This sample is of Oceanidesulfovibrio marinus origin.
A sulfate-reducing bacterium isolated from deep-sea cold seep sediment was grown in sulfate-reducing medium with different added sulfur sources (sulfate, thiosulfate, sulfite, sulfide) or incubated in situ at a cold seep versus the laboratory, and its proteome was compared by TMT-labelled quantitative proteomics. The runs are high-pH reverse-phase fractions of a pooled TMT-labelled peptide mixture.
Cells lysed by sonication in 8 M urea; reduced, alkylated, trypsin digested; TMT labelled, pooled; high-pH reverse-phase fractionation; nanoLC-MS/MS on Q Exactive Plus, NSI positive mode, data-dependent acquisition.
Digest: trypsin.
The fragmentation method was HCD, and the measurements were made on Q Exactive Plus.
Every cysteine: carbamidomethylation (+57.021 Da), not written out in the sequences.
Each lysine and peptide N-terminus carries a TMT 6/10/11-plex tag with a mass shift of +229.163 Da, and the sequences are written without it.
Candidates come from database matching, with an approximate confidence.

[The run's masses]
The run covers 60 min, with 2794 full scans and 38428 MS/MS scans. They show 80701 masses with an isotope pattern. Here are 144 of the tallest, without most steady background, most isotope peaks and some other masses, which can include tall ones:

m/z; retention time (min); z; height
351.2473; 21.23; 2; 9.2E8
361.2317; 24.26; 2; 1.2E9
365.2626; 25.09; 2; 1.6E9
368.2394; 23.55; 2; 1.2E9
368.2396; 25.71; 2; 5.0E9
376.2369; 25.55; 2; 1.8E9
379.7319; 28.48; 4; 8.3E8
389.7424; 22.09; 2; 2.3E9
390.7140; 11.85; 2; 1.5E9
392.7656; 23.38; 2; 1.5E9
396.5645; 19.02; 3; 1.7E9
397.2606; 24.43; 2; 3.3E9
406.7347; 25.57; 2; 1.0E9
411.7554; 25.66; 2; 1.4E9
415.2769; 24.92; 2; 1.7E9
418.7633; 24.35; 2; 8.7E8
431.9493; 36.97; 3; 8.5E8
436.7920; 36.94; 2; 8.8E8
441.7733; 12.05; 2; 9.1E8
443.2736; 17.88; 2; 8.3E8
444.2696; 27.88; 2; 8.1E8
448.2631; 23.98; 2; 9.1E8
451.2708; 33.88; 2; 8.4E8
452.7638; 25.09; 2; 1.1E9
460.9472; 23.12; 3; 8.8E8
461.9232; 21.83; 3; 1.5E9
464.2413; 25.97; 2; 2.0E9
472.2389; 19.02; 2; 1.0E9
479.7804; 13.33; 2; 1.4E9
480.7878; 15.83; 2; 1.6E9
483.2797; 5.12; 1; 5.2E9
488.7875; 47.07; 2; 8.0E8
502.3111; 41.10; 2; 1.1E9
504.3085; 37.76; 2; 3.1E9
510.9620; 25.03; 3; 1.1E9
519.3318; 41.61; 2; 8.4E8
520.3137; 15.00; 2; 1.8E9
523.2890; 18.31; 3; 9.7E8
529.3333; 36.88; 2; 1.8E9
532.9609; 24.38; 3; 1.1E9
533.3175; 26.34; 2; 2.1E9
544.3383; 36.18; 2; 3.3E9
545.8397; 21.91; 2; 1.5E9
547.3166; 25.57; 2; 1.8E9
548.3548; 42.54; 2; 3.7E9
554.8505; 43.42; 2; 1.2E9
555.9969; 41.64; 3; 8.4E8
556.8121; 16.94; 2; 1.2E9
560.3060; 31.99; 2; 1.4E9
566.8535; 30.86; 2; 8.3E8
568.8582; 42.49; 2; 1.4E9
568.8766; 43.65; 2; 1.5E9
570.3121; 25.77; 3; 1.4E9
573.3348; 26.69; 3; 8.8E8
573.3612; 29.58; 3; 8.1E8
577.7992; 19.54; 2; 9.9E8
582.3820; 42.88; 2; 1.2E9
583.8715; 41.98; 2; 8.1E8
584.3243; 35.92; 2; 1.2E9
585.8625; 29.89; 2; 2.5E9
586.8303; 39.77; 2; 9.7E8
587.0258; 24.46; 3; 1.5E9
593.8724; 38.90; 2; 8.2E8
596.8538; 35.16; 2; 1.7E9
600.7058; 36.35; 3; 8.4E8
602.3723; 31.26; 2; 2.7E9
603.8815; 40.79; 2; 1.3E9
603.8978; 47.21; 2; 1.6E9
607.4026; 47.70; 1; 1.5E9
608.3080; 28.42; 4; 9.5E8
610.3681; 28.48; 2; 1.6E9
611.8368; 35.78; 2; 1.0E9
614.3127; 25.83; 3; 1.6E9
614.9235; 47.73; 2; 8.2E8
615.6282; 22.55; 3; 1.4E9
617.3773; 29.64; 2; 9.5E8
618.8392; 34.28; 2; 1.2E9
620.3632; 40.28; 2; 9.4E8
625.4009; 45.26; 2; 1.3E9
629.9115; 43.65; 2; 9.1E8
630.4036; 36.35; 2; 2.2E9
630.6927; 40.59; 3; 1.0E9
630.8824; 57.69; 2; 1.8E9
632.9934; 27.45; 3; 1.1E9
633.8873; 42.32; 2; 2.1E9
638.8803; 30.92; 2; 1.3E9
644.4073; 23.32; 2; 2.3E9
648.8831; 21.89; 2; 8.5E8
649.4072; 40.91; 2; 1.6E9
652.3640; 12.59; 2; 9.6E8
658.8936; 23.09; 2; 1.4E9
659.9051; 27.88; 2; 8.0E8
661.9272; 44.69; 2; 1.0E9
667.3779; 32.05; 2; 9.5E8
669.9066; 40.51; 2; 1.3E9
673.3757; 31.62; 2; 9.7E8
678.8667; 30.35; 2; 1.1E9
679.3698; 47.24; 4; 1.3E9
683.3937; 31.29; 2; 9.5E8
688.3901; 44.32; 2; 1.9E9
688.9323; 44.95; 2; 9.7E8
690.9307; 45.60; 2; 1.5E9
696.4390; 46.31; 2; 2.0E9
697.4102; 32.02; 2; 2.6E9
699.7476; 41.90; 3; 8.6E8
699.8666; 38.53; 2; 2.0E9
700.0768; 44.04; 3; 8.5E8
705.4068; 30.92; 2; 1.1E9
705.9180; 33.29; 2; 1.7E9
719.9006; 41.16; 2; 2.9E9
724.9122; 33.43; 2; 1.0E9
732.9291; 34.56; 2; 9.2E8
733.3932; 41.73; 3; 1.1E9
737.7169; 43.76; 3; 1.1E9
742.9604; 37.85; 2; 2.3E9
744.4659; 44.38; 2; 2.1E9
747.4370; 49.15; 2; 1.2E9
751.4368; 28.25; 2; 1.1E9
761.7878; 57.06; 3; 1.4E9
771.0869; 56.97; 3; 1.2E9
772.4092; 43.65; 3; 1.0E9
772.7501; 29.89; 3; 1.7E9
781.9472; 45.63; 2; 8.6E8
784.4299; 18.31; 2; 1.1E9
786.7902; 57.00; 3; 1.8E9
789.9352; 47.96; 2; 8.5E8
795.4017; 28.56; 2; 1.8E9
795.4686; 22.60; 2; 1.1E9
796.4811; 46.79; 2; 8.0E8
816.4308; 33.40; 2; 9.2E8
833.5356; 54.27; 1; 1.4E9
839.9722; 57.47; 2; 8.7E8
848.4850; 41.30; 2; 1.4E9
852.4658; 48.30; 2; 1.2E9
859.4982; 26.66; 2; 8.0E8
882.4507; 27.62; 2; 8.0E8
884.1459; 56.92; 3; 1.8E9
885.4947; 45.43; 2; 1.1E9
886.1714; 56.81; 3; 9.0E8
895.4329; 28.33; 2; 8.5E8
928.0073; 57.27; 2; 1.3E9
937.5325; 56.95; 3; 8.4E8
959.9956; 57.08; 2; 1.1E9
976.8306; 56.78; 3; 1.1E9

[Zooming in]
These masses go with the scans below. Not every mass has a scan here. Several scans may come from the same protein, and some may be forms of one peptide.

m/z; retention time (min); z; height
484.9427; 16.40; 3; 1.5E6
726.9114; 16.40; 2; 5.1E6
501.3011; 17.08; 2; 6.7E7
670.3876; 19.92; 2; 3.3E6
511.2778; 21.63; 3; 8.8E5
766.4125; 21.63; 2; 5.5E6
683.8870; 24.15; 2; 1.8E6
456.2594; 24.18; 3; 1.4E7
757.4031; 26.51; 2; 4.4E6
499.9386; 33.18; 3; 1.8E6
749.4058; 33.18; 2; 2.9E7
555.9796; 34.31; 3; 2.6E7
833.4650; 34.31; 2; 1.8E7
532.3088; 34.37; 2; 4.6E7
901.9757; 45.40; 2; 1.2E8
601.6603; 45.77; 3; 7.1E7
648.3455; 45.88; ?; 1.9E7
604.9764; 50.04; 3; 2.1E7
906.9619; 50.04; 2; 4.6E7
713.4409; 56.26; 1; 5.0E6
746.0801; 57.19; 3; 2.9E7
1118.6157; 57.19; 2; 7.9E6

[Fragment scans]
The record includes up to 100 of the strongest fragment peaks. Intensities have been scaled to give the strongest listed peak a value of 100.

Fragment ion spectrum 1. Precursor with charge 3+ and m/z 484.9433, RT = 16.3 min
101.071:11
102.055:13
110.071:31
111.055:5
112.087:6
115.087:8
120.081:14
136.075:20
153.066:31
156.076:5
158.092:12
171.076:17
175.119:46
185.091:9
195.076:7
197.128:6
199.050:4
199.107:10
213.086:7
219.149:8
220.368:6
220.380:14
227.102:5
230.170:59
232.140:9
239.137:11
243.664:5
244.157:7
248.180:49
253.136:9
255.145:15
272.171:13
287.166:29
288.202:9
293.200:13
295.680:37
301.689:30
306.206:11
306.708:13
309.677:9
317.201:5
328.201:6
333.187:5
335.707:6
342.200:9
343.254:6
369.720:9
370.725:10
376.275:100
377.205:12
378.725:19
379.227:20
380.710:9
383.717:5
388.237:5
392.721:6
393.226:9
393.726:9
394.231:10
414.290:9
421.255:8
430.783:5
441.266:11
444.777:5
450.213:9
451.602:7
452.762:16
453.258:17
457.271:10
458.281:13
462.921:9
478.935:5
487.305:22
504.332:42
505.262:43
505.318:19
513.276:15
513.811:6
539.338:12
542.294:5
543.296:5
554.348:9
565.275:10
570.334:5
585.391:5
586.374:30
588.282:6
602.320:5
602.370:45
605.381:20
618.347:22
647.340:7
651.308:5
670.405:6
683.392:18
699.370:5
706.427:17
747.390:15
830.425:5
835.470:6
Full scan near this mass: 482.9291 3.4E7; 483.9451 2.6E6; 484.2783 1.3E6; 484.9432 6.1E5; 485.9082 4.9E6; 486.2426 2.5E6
Peak identities: 376.275 is y1, 504.332 is y2, 605.381 is y3, 706.427 is y4, 835.470 is y5, 377.205 is b1, 505.262 is b2, 618.347 is b3, 747.390 is b4, 487.305 is y2-NH3, 244.157 is y2-NH3(2+), 441.266 is b2-CH4SO, 554.348 is b3-CH4SO, 683.392 is b4-CH4SO, 830.425 is b5-H2O, 478.935 is p-H2O(3+), 101.071 is immonium Q, 102.055 is immonium E, 230.170 is tag ion
What it could be: {"M(ox)QIETTQK": "high"}
From: Anti-sigma factor antagonist (E8L03_19980, A0ABX6NLF7)

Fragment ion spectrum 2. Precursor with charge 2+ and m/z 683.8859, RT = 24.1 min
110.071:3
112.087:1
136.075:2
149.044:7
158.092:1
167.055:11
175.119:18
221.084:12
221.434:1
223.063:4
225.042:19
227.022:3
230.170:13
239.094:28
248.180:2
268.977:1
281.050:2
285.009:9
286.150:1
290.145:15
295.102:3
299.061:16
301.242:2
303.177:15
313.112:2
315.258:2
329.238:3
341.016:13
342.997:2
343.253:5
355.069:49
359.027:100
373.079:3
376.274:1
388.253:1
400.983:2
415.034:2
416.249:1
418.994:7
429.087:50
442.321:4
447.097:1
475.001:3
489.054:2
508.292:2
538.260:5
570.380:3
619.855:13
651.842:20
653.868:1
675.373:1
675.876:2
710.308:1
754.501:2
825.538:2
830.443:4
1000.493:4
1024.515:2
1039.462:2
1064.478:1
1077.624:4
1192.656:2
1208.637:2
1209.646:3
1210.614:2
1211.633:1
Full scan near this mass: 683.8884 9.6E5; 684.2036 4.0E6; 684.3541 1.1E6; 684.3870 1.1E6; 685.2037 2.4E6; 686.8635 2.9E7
Peak identities: 175.119 is y1, 290.145 is y2, 1024.515 is y9, 343.253 is b1, 442.321 is b2, 570.380 is b3, 754.501 is b5, 825.538 is b6, 1077.624 is b8, 1192.656 is b9, 158.092 is y1-NH3, 315.258 is a1, 675.373 is p-NH3(2+), 110.071 is immonium H, 112.087 is immonium R-NH3, 230.170 is tag ion, 675.876 is p-NH3(2+) iso1
What it could be: {"LVQIAAHDDR": "fairly high"}
From: Uncharacterized protein (DQK91_12840, A0A6P1ZGA5)

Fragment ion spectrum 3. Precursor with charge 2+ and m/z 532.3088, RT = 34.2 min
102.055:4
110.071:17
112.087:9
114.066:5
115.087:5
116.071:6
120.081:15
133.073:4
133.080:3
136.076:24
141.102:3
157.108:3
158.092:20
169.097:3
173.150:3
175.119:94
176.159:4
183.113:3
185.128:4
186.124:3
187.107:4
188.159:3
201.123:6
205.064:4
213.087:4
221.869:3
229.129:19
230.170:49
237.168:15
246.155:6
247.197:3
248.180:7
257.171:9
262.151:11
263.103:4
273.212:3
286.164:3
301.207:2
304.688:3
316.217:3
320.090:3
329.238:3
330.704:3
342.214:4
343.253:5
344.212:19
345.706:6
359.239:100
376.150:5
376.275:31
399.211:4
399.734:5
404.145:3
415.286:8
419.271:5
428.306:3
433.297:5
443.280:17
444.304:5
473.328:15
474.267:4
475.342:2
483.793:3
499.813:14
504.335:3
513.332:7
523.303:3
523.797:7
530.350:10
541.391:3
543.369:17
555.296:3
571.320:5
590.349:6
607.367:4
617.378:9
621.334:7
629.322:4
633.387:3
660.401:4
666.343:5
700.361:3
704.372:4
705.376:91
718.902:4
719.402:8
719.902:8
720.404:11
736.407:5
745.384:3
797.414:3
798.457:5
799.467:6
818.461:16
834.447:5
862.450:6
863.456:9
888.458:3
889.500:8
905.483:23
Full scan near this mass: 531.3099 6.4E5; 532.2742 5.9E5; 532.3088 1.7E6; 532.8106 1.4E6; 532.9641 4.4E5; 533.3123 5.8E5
Peak identities: 175.119 is y1, 246.155 is y2, 359.239 is y3, 474.267 is y4, 621.334 is y5, 720.404 is y6, 344.212 is b1, 443.280 is b2, 590.349 is b3, 705.376 is b4, 818.461 is b5, 889.500 is b6, 157.108 is y1-H2O, 158.092 is y1-NH3, 229.129 is y2-NH3, 342.214 is y3-NH3, 316.217 is a1, 415.286 is a2, 523.303 is p-H2O(2+), 523.797 is p-NH3(2+), 185.128 is int IA, 263.103 is int FD, 112.087 is immonium R-NH3, 120.081 is immonium F, 230.170 is tag ion
What it could be: {"NVFDIAR": "high"}
From: Dipeptidase (E8L03_11775, A0ABX6NG20)

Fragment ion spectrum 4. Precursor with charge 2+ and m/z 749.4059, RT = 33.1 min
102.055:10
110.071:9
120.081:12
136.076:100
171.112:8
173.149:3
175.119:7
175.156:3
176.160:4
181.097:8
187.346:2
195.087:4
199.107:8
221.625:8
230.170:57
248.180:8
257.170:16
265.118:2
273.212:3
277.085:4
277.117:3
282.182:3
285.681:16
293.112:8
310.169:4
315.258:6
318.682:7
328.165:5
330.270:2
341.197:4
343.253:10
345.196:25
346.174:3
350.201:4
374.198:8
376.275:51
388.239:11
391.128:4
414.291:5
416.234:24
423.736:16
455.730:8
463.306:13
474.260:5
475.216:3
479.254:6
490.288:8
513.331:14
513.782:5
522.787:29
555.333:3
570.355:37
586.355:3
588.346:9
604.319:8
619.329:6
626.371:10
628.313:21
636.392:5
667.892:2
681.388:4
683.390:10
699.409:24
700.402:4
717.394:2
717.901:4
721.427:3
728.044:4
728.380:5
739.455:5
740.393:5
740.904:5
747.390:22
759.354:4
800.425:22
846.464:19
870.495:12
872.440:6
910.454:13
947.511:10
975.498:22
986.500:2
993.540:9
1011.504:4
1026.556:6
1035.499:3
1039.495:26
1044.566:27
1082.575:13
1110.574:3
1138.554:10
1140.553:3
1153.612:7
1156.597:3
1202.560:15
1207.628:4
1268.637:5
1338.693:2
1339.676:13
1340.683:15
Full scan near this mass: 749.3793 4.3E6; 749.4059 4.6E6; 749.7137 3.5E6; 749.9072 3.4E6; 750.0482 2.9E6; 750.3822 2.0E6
Peak identities: 376.275 is y1, 463.306 is y2, 626.371 is y3, 739.455 is y4, 870.495 is y5, 1082.575 is y7, 1153.612 is y8, 345.196 is b1, 416.234 is b2, 628.313 is b4, 759.354 is b5, 872.440 is b6, 1035.499 is b7, 388.239 is a2, 740.393 is p-H2O(2+), 136.076 is immonium Y, 230.170 is tag ion
What it could be: {"DAPDMLYSK": "high"}
From: Dipeptidase (E8L03_11775, A0ABX6NG20)
Probably co-isolated: LM(ox)EQYEYPTFEGHK (3+, m/z 749.38): 490.288 is b2, 513.331 is y2, 570.355 is y3, 619.329 is b3, 747.390 is b4, 846.464 is y5, 910.454 is b5, 947.511 is y6, 1039.495 is b6, 1044.566 is y7, 1202.560 is b7, 1207.628 is y8

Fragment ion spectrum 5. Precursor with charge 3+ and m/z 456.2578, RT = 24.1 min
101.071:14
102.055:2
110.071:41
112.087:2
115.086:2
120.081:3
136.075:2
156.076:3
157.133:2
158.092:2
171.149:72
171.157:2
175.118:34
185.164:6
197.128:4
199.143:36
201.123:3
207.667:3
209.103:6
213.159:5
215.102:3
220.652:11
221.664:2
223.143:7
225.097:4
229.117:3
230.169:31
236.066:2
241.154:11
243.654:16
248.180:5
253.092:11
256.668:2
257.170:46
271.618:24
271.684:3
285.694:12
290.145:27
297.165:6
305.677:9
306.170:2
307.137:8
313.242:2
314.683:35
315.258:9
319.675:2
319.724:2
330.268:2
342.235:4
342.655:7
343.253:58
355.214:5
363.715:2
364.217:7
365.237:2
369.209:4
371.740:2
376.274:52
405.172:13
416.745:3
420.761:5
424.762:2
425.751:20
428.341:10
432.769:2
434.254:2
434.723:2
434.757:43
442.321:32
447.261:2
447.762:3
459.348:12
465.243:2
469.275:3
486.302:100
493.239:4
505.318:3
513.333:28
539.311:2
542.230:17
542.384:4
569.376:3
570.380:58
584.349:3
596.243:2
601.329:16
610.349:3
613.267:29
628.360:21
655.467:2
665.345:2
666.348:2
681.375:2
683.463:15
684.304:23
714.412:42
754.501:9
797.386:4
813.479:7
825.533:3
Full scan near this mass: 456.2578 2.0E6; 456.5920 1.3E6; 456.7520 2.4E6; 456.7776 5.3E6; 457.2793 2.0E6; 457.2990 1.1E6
Same neutral mass as scan 2, at another charge and at about the same time. Recurring here: that scan's b1, b2, b3, b5, b6, y1 and y2.
Peak identities: 175.118 is y1, 290.145 is y2, 405.172 is y3, 542.230 is y4, 271.618 is y4(2+), 613.267 is y5, 307.137 is y5(2+), 684.304 is y6, 342.655 is y6(2+), 797.386 is y7, 343.253 is b1, 442.321 is b2, 570.380 is b3, 683.463 is b4, 754.501 is b5, 825.533 is b6, 539.311 is b8(2+), 158.092 is y1-NH3, 596.243 is y5-NH3, 315.258 is a1, 542.384 is a3, 655.467 is a4, 101.071 is immonium Q, 110.071 is immonium H, 112.087 is immonium R-NH3, 230.169 is tag ion
What it could be: {"LVQIAAHDDR": "fairly high"}
From: Uncharacterized protein (DQK91_12840, A0A6P1ZGA5)

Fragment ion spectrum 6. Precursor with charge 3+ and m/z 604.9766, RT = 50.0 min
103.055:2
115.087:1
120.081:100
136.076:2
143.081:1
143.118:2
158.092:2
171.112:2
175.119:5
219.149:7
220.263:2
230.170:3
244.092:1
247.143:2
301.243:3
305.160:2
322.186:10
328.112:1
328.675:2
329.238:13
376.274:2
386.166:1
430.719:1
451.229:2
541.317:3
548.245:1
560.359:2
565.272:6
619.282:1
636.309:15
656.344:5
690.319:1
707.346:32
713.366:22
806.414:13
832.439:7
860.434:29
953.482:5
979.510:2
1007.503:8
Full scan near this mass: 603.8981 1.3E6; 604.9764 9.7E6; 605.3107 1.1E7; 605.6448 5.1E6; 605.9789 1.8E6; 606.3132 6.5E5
Peak identities: 175.119 is y1, 322.186 is y2, 451.229 is y3, 565.272 is y4, 636.309 is y5, 707.346 is y6, 806.414 is y7, 953.482 is y8, 329.238 is b1, 541.317 is b3, 656.344 is b4, 713.366 is b5, 860.434 is b6, 1007.503 is b7, 158.092 is y1-NH3, 305.160 is y2-NH3, 548.245 is y4-NH3, 619.282 is y5-NH3, 690.319 is y6-NH3, 301.243 is a1, 832.439 is a6, 979.510 is a7, 115.087 is int AA-CO, 143.081 is int AA, 143.118 is int VA-CO, 171.112 is int VA, 219.149 is int FV-CO, 244.092 is int NE, 247.143 is int FV, 328.112 is int PDD, 386.166 is int AANE, 120.081 is immonium F, 230.170 is tag ion
What it could be: {"VPDDGFFVAANEFR": "high"}
From: Dipeptidase (E8L03_11775, A0ABX6NG20)

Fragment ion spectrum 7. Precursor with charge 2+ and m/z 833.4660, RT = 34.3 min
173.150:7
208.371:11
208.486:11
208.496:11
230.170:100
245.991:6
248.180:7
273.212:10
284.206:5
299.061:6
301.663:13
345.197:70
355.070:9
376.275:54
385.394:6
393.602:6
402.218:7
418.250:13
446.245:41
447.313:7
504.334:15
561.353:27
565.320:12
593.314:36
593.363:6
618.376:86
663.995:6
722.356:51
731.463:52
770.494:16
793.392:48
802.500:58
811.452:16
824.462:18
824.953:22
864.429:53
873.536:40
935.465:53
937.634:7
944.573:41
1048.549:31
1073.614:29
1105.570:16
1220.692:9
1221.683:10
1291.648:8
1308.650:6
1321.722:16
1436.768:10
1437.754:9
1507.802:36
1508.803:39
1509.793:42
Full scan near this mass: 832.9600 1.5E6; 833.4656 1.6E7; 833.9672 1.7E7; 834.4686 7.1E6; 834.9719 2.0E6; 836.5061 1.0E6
Peak identities: 376.275 is y1, 504.334 is y2, 561.353 is y3, 618.376 is y4, 731.463 is y5, 802.500 is y6, 873.536 is y7, 944.573 is y8, 1073.614 is y9, 1220.692 is y10, 1321.722 is y11, 345.197 is b1, 446.245 is b2, 593.314 is b3, 722.356 is b4, 793.392 is b5, 864.429 is b6, 935.465 is b7, 1048.549 is b8, 1105.570 is b9, 418.250 is a2, 565.320 is a3, 824.462 is p-H2O(2+), 824.953 is p-NH3(2+), 230.170 is tag ion
What it could be: {"DTFEAAALGGQK": "high"}
From: Dipeptidase (E8L03_11775, A0ABX6NG20)

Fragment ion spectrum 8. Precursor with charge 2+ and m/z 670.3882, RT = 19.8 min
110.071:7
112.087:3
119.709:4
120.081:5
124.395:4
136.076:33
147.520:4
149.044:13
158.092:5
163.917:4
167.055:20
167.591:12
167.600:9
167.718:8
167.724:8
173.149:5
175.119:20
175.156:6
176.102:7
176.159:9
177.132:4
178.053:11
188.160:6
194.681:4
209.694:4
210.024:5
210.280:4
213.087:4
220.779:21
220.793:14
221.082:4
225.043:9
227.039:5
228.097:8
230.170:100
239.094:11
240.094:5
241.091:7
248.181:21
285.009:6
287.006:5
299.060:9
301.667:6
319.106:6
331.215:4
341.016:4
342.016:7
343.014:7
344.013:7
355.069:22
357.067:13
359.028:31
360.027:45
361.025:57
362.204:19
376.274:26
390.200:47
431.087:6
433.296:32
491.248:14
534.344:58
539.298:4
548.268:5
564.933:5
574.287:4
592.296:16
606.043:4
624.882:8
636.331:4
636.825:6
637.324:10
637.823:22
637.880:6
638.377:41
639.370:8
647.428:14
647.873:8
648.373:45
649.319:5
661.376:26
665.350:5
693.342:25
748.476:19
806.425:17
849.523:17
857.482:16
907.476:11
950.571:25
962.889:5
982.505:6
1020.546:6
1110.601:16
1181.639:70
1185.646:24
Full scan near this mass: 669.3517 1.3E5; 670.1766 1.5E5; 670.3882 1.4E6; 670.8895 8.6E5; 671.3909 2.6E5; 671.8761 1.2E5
Peak identities: 376.274 is y1, 433.296 is y2, 534.344 is y3, 647.428 is y4, 748.476 is y5, 849.523 is y6, 950.571 is y7, 390.200 is b1, 491.248 is b2, 592.296 is b3, 693.342 is b4, 806.425 is b5, 907.476 is b6, 574.287 is b3-H2O, 362.204 is a1, 665.350 is a4, 661.376 is p-H2O(2+), 230.170 is tag ion
What it could be: {"CTTTITGK": "high"}
From: Dipeptidase (E8L03_11775, A0ABX6NG20)

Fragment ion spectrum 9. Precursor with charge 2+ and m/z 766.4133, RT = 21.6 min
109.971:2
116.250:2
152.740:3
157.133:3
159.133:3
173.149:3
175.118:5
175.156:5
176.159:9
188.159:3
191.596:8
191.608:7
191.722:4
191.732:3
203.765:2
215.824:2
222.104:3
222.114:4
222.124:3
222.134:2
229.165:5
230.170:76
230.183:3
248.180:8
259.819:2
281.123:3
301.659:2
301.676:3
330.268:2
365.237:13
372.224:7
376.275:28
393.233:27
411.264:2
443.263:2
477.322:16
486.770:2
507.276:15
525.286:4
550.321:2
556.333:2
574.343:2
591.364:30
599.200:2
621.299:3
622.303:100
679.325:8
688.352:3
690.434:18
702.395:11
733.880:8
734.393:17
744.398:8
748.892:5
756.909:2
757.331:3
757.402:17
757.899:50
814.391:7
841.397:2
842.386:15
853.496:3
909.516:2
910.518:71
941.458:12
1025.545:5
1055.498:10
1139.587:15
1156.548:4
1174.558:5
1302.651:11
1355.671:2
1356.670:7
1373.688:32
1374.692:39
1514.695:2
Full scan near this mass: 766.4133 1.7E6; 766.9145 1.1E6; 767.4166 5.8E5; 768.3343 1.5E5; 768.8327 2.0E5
Peak identities: 376.275 is y1, 477.322 is y2, 591.364 is y3, 690.434 is y4, 853.496 is y5, 910.518 is y6, 1025.545 is y7, 1139.587 is y8, 393.233 is b1, 507.276 is b2, 622.303 is b3, 679.325 is b4, 842.386 is b5, 941.458 is b6, 1055.498 is b7, 1156.548 is b8, 574.343 is y3-NH3, 365.237 is a1, 814.391 is a5, 757.402 is p-H2O(2+), 757.899 is p-NH3(2+), 230.170 is tag ion
What it could be: {"YNDGYVNTK": "high"}
From: Dipeptidase (E8L03_11775, A0ABX6NG20)

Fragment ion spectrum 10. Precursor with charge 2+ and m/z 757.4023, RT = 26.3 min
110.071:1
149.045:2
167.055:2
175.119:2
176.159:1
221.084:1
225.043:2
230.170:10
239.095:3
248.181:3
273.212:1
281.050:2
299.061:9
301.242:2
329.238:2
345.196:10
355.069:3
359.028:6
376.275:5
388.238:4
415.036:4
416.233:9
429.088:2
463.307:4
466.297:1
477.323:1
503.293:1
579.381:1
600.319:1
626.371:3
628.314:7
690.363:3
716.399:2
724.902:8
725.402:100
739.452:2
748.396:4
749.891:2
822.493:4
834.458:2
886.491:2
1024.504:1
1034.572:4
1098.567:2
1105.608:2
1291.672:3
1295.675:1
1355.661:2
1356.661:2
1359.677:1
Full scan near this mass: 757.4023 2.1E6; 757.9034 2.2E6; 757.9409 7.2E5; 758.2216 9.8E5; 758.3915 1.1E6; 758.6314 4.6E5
Relative to scan 4, the neutral mass is about 15.99 Da heavier. Shared peaks include scan 4's b1, b2, b4, y1, y2, y3 and y4. Shifted by that mass: scan 4's y5 to 886.491, y7 to 1098.567.
Peak identities: 376.275 is y1, 463.307 is y2, 626.371 is y3, 739.452 is y4, 886.491 is y5, 1098.567 is y7, 345.196 is b1, 416.233 is b2, 628.314 is b4, 822.493 is y5-CH4SO, 1034.572 is y7-CH4SO, 1105.608 is y8-CH4SO, 388.238 is a2, 600.319 is a4, 725.402 is p-CH4SO(2+), 748.396 is p-H2O(2+), 230.170 is tag ion
What it could be: {"DAPDM(ox)LYSK": "high"}
From: Dipeptidase (E8L03_11775, A0ABX6NG20)

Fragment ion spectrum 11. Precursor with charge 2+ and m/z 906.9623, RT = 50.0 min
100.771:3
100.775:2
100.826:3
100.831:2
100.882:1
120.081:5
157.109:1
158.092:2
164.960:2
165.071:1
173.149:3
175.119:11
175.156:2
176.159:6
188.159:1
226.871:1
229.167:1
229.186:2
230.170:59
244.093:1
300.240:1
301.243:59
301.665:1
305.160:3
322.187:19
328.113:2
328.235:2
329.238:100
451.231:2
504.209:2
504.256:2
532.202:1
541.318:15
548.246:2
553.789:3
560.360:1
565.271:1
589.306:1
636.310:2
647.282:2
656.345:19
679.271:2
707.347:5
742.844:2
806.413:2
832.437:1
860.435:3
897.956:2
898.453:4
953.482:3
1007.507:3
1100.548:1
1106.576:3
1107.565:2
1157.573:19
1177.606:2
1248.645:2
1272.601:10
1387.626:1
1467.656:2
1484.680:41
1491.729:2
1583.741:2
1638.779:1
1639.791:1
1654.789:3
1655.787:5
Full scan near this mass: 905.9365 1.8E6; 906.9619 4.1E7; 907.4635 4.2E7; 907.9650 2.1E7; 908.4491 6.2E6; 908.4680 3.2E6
Same neutral mass as scan 6, at another charge and at about the same time. The peaks in common include that scan's y1, y2, y3, y4, y5, y6, y7 and y8.
Peak identities: 175.119 is y1, 322.187 is y2, 451.231 is y3, 565.271 is y4, 636.310 is y5, 707.347 is y6, 806.413 is y7, 953.482 is y8, 1100.548 is y9, 1157.573 is y10, 1272.601 is y11, 1387.626 is y12, 1484.680 is y13, 742.844 is y13(2+), 329.238 is b1, 541.318 is b3, 656.345 is b4, 860.435 is b6, 1007.507 is b7, 1106.576 is b8, 1177.606 is b9, 1248.645 is b10, 1491.729 is b12, 157.109 is y1-H2O, 158.092 is y1-NH3, 305.160 is y2-NH3, 548.246 is y4-NH3, 1467.656 is y13-NH3, 301.243 is a1, 832.437 is a6, 897.956 is p-H2O(2+), 898.453 is p-NH3(2+), 244.093 is int NE, 328.113 is int PDD, 532.202 is int PDDGF, 679.271 is int PDDGFF, 120.081 is immonium F, 230.170 is tag ion
What it could be: {"VPDDGFFVAANEFR": "high"}
From: Dipeptidase (E8L03_11775, A0ABX6NG20)

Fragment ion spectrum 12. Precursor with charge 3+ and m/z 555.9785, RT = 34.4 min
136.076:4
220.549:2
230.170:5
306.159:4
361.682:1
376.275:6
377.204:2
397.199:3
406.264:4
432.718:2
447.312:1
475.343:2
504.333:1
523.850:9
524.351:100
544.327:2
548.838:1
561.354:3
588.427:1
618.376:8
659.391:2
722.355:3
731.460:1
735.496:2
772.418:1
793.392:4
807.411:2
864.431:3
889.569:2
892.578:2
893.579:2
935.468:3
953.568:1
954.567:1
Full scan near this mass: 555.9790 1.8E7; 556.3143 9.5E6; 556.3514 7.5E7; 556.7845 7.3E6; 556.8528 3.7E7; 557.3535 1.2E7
The same neutral mass as scan 7, in a different charge state and at about the same time. The peaks in common include scan 7's b5, b6, b7, y1, y2, y3, y4 and y5.
Peak identities: 376.275 is y1, 504.333 is y2, 561.354 is y3, 618.376 is y4, 731.460 is y5, 722.355 is b4, 793.392 is b5, 864.431 is b6, 935.468 is b7, 544.327 is y3-NH3, 230.170 is tag ion
What it could be: {"DTFEAAALGGQK": "high"}
From: Dipeptidase (E8L03_11775, A0ABX6NG20)

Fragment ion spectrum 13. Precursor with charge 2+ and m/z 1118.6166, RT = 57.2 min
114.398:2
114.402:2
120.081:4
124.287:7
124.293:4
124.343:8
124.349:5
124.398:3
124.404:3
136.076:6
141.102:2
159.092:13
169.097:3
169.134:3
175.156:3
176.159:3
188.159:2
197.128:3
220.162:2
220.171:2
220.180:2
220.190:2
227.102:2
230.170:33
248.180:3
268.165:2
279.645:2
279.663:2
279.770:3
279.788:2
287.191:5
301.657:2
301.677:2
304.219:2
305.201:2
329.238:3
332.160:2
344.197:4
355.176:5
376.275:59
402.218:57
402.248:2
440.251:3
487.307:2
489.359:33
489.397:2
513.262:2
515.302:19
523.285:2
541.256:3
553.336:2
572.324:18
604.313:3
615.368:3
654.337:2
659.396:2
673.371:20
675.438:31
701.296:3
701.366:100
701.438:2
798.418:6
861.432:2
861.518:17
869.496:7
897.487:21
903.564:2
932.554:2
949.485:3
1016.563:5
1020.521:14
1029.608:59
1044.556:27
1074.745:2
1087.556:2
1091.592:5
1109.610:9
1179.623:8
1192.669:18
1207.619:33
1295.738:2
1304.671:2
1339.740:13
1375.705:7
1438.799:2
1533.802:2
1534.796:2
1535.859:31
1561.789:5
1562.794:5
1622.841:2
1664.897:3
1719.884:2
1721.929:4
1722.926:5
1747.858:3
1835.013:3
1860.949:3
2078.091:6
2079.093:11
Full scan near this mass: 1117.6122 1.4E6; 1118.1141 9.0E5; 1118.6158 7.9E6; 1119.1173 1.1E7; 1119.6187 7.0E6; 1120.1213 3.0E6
Peak identities: 376.275 is y1, 489.359 is y2, 675.438 is y3, 861.518 is y4, 932.554 is y5, 1029.608 is y6, 1192.669 is y7, 1339.740 is y8, 1438.799 is y9, 1535.859 is y10, 1664.897 is y11, 1721.929 is y12, 1835.013 is y13, 287.191 is b1, 402.218 is b2, 515.302 is b3, 572.324 is b4, 701.366 is b5, 798.418 is b6, 897.487 is b7, 1044.556 is b8, 1207.619 is b9, 1304.671 is b10, 1375.705 is b11, 1561.789 is b12, 1747.858 is b13, 1860.949 is b14, 487.307 is a3, 673.371 is a5, 869.496 is a7, 1016.563 is a8, 1179.623 is a9, 1533.802 is a12, 1109.610 is p-H2O(2+), 141.102 is int PA-CO, 169.097 is int PA, 169.134 is int PV-CO, 197.128 is int PV, 227.102 is int EP, 332.160 is int YPA, 344.197 is int PVF, 355.176 is int PAW, 541.256 is int PAWW, 604.313 is int PVFYP, 654.337 is int PAWWL, 120.081 is immonium F, 136.076 is immonium Y, 159.092 is immonium W, 230.170 is tag ion, 1534.796 is a12 iso1, 1562.794 is b12 iso1, 1722.926 is y12 iso1
What it could be: {"GDLGEPVFYPAWWLK": "high"}
From: Dipeptidase (E8L03_11775, A0ABX6NG20)

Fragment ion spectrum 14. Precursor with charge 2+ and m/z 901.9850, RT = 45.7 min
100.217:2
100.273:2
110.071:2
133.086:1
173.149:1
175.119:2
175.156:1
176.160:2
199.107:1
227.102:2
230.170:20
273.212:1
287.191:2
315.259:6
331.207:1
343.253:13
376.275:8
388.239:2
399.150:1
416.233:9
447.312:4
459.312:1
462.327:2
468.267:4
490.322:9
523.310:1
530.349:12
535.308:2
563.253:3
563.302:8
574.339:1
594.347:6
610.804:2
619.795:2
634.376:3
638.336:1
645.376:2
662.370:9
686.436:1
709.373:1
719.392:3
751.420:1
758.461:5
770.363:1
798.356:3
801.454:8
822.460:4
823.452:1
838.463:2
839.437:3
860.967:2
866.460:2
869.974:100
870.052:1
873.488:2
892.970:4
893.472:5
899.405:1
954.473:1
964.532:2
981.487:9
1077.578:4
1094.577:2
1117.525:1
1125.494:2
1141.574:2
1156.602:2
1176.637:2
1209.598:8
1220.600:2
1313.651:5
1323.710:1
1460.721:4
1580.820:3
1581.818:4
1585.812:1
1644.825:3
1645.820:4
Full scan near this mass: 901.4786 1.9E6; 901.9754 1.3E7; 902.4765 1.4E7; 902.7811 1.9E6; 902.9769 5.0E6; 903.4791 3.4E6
Peak identities: 175.119 is y1, 331.207 is y3, 468.267 is y4, 839.437 is y7, 1117.525 is y9, 1313.651 is y11, 1460.721 is y12, 343.253 is b1, 490.322 is b2, 686.436 is b4, 964.532 is b6, 315.259 is a1, 462.327 is a2, 893.472 is p-NH3(2+), 110.071 is immonium H, 230.170 is tag ion
What it could be: {"IFPVYDELEHGVR": "high"}
From: Anti-sigma factor antagonist (E8L03_19980, A0ABX6NLF7)

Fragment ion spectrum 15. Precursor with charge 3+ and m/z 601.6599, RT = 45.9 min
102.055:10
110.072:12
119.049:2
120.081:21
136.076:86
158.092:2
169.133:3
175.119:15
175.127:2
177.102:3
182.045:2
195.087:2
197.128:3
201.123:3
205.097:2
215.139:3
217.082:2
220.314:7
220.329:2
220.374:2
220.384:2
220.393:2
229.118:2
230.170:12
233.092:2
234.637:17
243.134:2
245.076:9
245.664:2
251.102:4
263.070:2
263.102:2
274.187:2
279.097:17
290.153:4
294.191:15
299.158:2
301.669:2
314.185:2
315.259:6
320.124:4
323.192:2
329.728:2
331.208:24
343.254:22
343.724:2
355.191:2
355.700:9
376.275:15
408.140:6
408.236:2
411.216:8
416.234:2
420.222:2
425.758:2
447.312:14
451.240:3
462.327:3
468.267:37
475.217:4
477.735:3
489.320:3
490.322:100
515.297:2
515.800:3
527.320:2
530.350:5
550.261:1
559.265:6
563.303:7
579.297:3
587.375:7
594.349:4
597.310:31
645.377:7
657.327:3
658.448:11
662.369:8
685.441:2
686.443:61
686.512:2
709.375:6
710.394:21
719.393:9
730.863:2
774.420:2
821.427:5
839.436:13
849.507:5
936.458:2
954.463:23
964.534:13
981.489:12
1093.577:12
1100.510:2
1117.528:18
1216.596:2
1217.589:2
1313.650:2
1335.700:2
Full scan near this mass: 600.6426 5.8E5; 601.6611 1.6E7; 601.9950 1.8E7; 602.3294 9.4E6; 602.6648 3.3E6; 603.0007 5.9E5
Same neutral mass as scan 14, in a different charge state and at about the same time. Shared peaks include scan 14's b4, b6, y1, y3, y4, y7, y9 and y11.
Peak identities: 175.119 is y1, 274.187 is y2, 331.208 is y3, 468.267 is y4, 234.637 is y4(2+), 597.310 is y5, 299.158 is y5(2+), 710.394 is y6, 355.700 is y6(2+), 839.436 is y7, 420.222 is y7(2+), 954.463 is y8, 477.735 is y8(2+), 1117.528 is y9, 559.265 is y9(2+), 1216.596 is y10, 1313.650 is y11, 657.327 is y11(2+), 730.863 is y12(2+), 343.254 is b1, 490.322 is b2, 587.375 is b3, 686.443 is b4, 849.507 is b5, 964.534 is b6, 1093.577 is b7, 1335.700 is b9, 158.092 is y1-NH3, 314.185 is y3-NH3, 451.240 is y4-NH3, 579.297 is y5-H2O, 290.153 is y5-H2O(2+), 821.427 is y7-H2O, 411.216 is y7-H2O(2+), 936.458 is y8-H2O, 1100.510 is y9-NH3, 550.261 is y9-H2O(2+), 315.259 is a1, 462.327 is a2, 658.448 is a4, 169.133 is int PV-CO, 195.087 is int HG, 197.128 is int PV, 215.139 is int EL-CO, 217.082 is int DE-CO, 243.134 is int EL, 245.076 is int DE, 251.102 is int YD-CO, 279.097 is int YD, 408.140 is int YDE, 475.217 is int PVYD, 102.055 is immonium E, 110.072 is immonium H, 120.081 is immonium F, 136.076 is immonium Y, 230.170 is tag ion, 1217.589 is y10 iso1
What it could be: {"IFPVYDELEHGVR": "high"}
From: Anti-sigma factor antagonist (E8L03_19980, A0ABX6NLF7)
Probably co-isolated: GEFVGFDIDM(ox)AK (3+, m/z 601.65): 376.275 is y1, 416.234 is b2, 447.312 is y2, 563.303 is b3, 594.349 is y3, 662.369 is b4, 709.375 is y4, 719.393 is b5, 981.489 is b7

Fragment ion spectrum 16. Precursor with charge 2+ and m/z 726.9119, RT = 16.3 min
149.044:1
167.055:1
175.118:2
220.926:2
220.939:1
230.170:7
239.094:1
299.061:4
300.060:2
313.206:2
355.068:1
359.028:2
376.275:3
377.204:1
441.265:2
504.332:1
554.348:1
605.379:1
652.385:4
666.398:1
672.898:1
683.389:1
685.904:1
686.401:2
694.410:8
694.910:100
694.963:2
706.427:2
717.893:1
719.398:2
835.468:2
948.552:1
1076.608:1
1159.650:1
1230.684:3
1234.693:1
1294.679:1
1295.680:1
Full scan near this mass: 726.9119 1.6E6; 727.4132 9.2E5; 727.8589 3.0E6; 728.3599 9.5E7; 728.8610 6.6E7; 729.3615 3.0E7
Same neutral mass as scan 1, at another charge and at about the same time. Shared peaks include scan 1's b1, y1, y2, y3, y4 and y5.
Peak identities: 376.275 is y1, 504.332 is y2, 605.379 is y3, 706.427 is y4, 835.468 is y5, 948.552 is y6, 1076.608 is y7, 377.204 is b1, 441.265 is b2-CH4SO, 554.348 is b3-CH4SO, 683.389 is b4-CH4SO, 694.910 is p-CH4SO(2+), 230.170 is tag ion
What it could be: {"M(ox)QIETTQK": "fairly high"}
From: Anti-sigma factor antagonist (E8L03_19980, A0ABX6NLF7)

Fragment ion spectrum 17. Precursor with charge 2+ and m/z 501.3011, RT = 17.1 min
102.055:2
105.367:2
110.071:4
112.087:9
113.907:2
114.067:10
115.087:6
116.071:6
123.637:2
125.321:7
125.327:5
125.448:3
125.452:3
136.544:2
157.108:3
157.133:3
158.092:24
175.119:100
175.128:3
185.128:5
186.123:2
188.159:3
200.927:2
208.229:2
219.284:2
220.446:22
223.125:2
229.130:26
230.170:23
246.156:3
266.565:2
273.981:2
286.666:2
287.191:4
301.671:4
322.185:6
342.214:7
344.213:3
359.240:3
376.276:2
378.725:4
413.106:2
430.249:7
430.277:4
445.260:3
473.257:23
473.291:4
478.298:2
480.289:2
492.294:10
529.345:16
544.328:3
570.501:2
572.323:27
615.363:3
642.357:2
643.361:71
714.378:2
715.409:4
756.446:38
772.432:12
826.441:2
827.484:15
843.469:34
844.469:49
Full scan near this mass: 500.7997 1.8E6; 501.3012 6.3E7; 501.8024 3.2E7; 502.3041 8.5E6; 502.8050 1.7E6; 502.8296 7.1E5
Peak identities: 175.119 is y1, 246.156 is y2, 359.240 is y3, 430.277 is y4, 529.345 is y5, 715.409 is y7, 287.191 is b1, 344.213 is b2, 473.257 is b3, 572.323 is b4, 643.361 is b5, 756.446 is b6, 827.484 is b7, 157.108 is y1-H2O, 158.092 is y1-NH3, 229.130 is y2-NH3, 342.214 is y3-NH3, 445.260 is a3, 544.328 is a4, 615.363 is a5, 492.294 is p-H2O(2+), 157.133 is int AL-CO, 185.128 is int AL, 102.055 is immonium E, 112.087 is immonium R-NH3, 230.170 is tag ion
What it could be: {"GGEVALAR": "high"}
From: Anti-sigma factor antagonist (E8L03_19980, A0ABX6NLF7)

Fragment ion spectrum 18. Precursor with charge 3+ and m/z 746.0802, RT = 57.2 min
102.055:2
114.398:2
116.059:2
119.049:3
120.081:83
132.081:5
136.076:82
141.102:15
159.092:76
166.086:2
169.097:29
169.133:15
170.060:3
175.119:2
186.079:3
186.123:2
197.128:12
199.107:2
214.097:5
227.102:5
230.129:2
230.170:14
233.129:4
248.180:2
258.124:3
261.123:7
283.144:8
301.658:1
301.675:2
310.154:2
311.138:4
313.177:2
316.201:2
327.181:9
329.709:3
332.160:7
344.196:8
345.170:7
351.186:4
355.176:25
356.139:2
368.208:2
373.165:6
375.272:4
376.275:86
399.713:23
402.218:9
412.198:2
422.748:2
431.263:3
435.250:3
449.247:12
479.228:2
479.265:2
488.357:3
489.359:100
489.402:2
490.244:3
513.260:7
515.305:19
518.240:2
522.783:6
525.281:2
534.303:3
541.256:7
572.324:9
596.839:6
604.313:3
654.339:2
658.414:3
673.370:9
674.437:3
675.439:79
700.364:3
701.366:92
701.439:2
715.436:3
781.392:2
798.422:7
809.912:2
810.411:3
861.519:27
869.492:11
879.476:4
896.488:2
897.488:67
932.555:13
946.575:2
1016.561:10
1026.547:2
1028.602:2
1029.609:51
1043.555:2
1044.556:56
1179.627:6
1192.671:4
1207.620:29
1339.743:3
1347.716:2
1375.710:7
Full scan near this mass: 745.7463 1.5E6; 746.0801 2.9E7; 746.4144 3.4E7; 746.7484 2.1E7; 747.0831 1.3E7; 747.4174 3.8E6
Same neutral mass as scan 13, in a different charge state and at about the same time. Recurring here: scan 13's y1, y2, y3, y4, y5, y6, y7 and y8.
Peak identities: 376.275 is y1, 489.359 is y2, 675.439 is y3, 861.519 is y4, 431.263 is y4(2+), 932.555 is y5, 1029.609 is y6, 1192.671 is y7, 596.839 is y7(2+), 1339.743 is y8, 402.218 is b2, 515.305 is b3, 572.324 is b4, 701.366 is b5, 798.422 is b6, 897.488 is b7, 1044.556 is b8, 1207.620 is b9, 1375.710 is b11, 658.414 is y3-NH3, 329.709 is y3-NH3(2+), 422.748 is y4-NH3(2+), 879.476 is b7-H2O, 1026.547 is b8-H2O, 673.370 is a5, 869.492 is a7, 1016.561 is a8, 1179.627 is a9, 1347.716 is a11, 141.102 is int PA-CO, 169.097 is int PA, 169.133 is int PV-CO, 197.128 is int PV, 199.107 is int EP-CO, 227.102 is int EP, 230.129 is int AW-CO, 233.129 is int YP-CO, 258.124 is int AW, 261.123 is int YP, 283.144 is int FY-CO, 311.138 is int FY, 332.160 is int YPA, 344.196 is int PVF, 345.170 is int WW-CO, 355.176 is int PAW, 373.165 is int WW, 479.228 is int FYPA, 518.240 is int YPAW, 541.256 is int PAWW, 604.313 is int PVFYP, 654.339 is int PAWWL, 102.055 is immonium E, 120.081 is immonium F, 136.076 is immonium Y, 159.092 is immonium W, 230.170 is tag ion
What it could be: {"GDLGEPVFYPAWWLK": "high"}
From: Dipeptidase (E8L03_11775, A0ABX6NG20)

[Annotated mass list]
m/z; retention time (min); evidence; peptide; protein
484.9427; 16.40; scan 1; M(ox)QIETTQK; Anti-sigma factor antagonist (A0ABX6NLF7)
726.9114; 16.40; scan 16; M(ox)QIETTQK; Anti-sigma factor antagonist (A0ABX6NLF7)
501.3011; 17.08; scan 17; GGEVALAR; Anti-sigma factor antagonist (A0ABX6NLF7)
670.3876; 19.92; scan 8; CTTTITGK; Dipeptidase (A0ABX6NG20)
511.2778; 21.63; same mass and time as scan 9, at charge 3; YNDGYVNTK; Dipeptidase (A0ABX6NG20)
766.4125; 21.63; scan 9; YNDGYVNTK; Dipeptidase (A0ABX6NG20)
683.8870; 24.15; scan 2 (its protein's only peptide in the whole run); LVQIAAHDDR; Uncharacterized protein (A0A6P1ZGA5) (rests on one peptide)
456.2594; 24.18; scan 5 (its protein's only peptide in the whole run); LVQIAAHDDR; Uncharacterized protein (A0A6P1ZGA5) (rests on one peptide)
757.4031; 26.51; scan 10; DAPDM(ox)LYSK; Dipeptidase (A0ABX6NG20)
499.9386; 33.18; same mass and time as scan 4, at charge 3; DAPDMLYSK; Dipeptidase (A0ABX6NG20)
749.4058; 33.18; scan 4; DAPDMLYSK; Dipeptidase (A0ABX6NG20)
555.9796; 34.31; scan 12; DTFEAAALGGQK; Dipeptidase (A0ABX6NG20)
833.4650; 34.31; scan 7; DTFEAAALGGQK; Dipeptidase (A0ABX6NG20)
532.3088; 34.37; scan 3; NVFDIAR; Dipeptidase (A0ABX6NG20)
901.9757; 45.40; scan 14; IFPVYDELEHGVR; Anti-sigma factor antagonist (A0ABX6NLF7)
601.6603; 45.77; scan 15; IFPVYDELEHGVR; Anti-sigma factor antagonist (A0ABX6NLF7)
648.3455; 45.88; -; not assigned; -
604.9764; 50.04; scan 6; VPDDGFFVAANEFR; Dipeptidase (A0ABX6NG20)
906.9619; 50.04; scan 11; VPDDGFFVAANEFR; Dipeptidase (A0ABX6NG20)
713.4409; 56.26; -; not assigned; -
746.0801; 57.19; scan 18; GDLGEPVFYPAWWLK; Dipeptidase (A0ABX6NG20)
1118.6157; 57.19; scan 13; GDLGEPVFYPAWWLK; Dipeptidase (A0ABX6NG20)

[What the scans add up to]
- Scans 1, 14, 15, 16 and 17: 3 peptides of Anti-sigma factor antagonist (E8L03_19980, A0ABX6NLF7). These scans cover residues 1-8, 73-80 and 97-109 of its 114 residues.
- Scans 3, 4, 6, 7, 8, 9, 10, 11, 12, 13 and 18: 7 peptides of Dipeptidase (E8L03_11775, A0ABX6NG20). These scans cover residues 40-47, 242-255, 262-277, 494-505 and 553-576 of its 592 residues.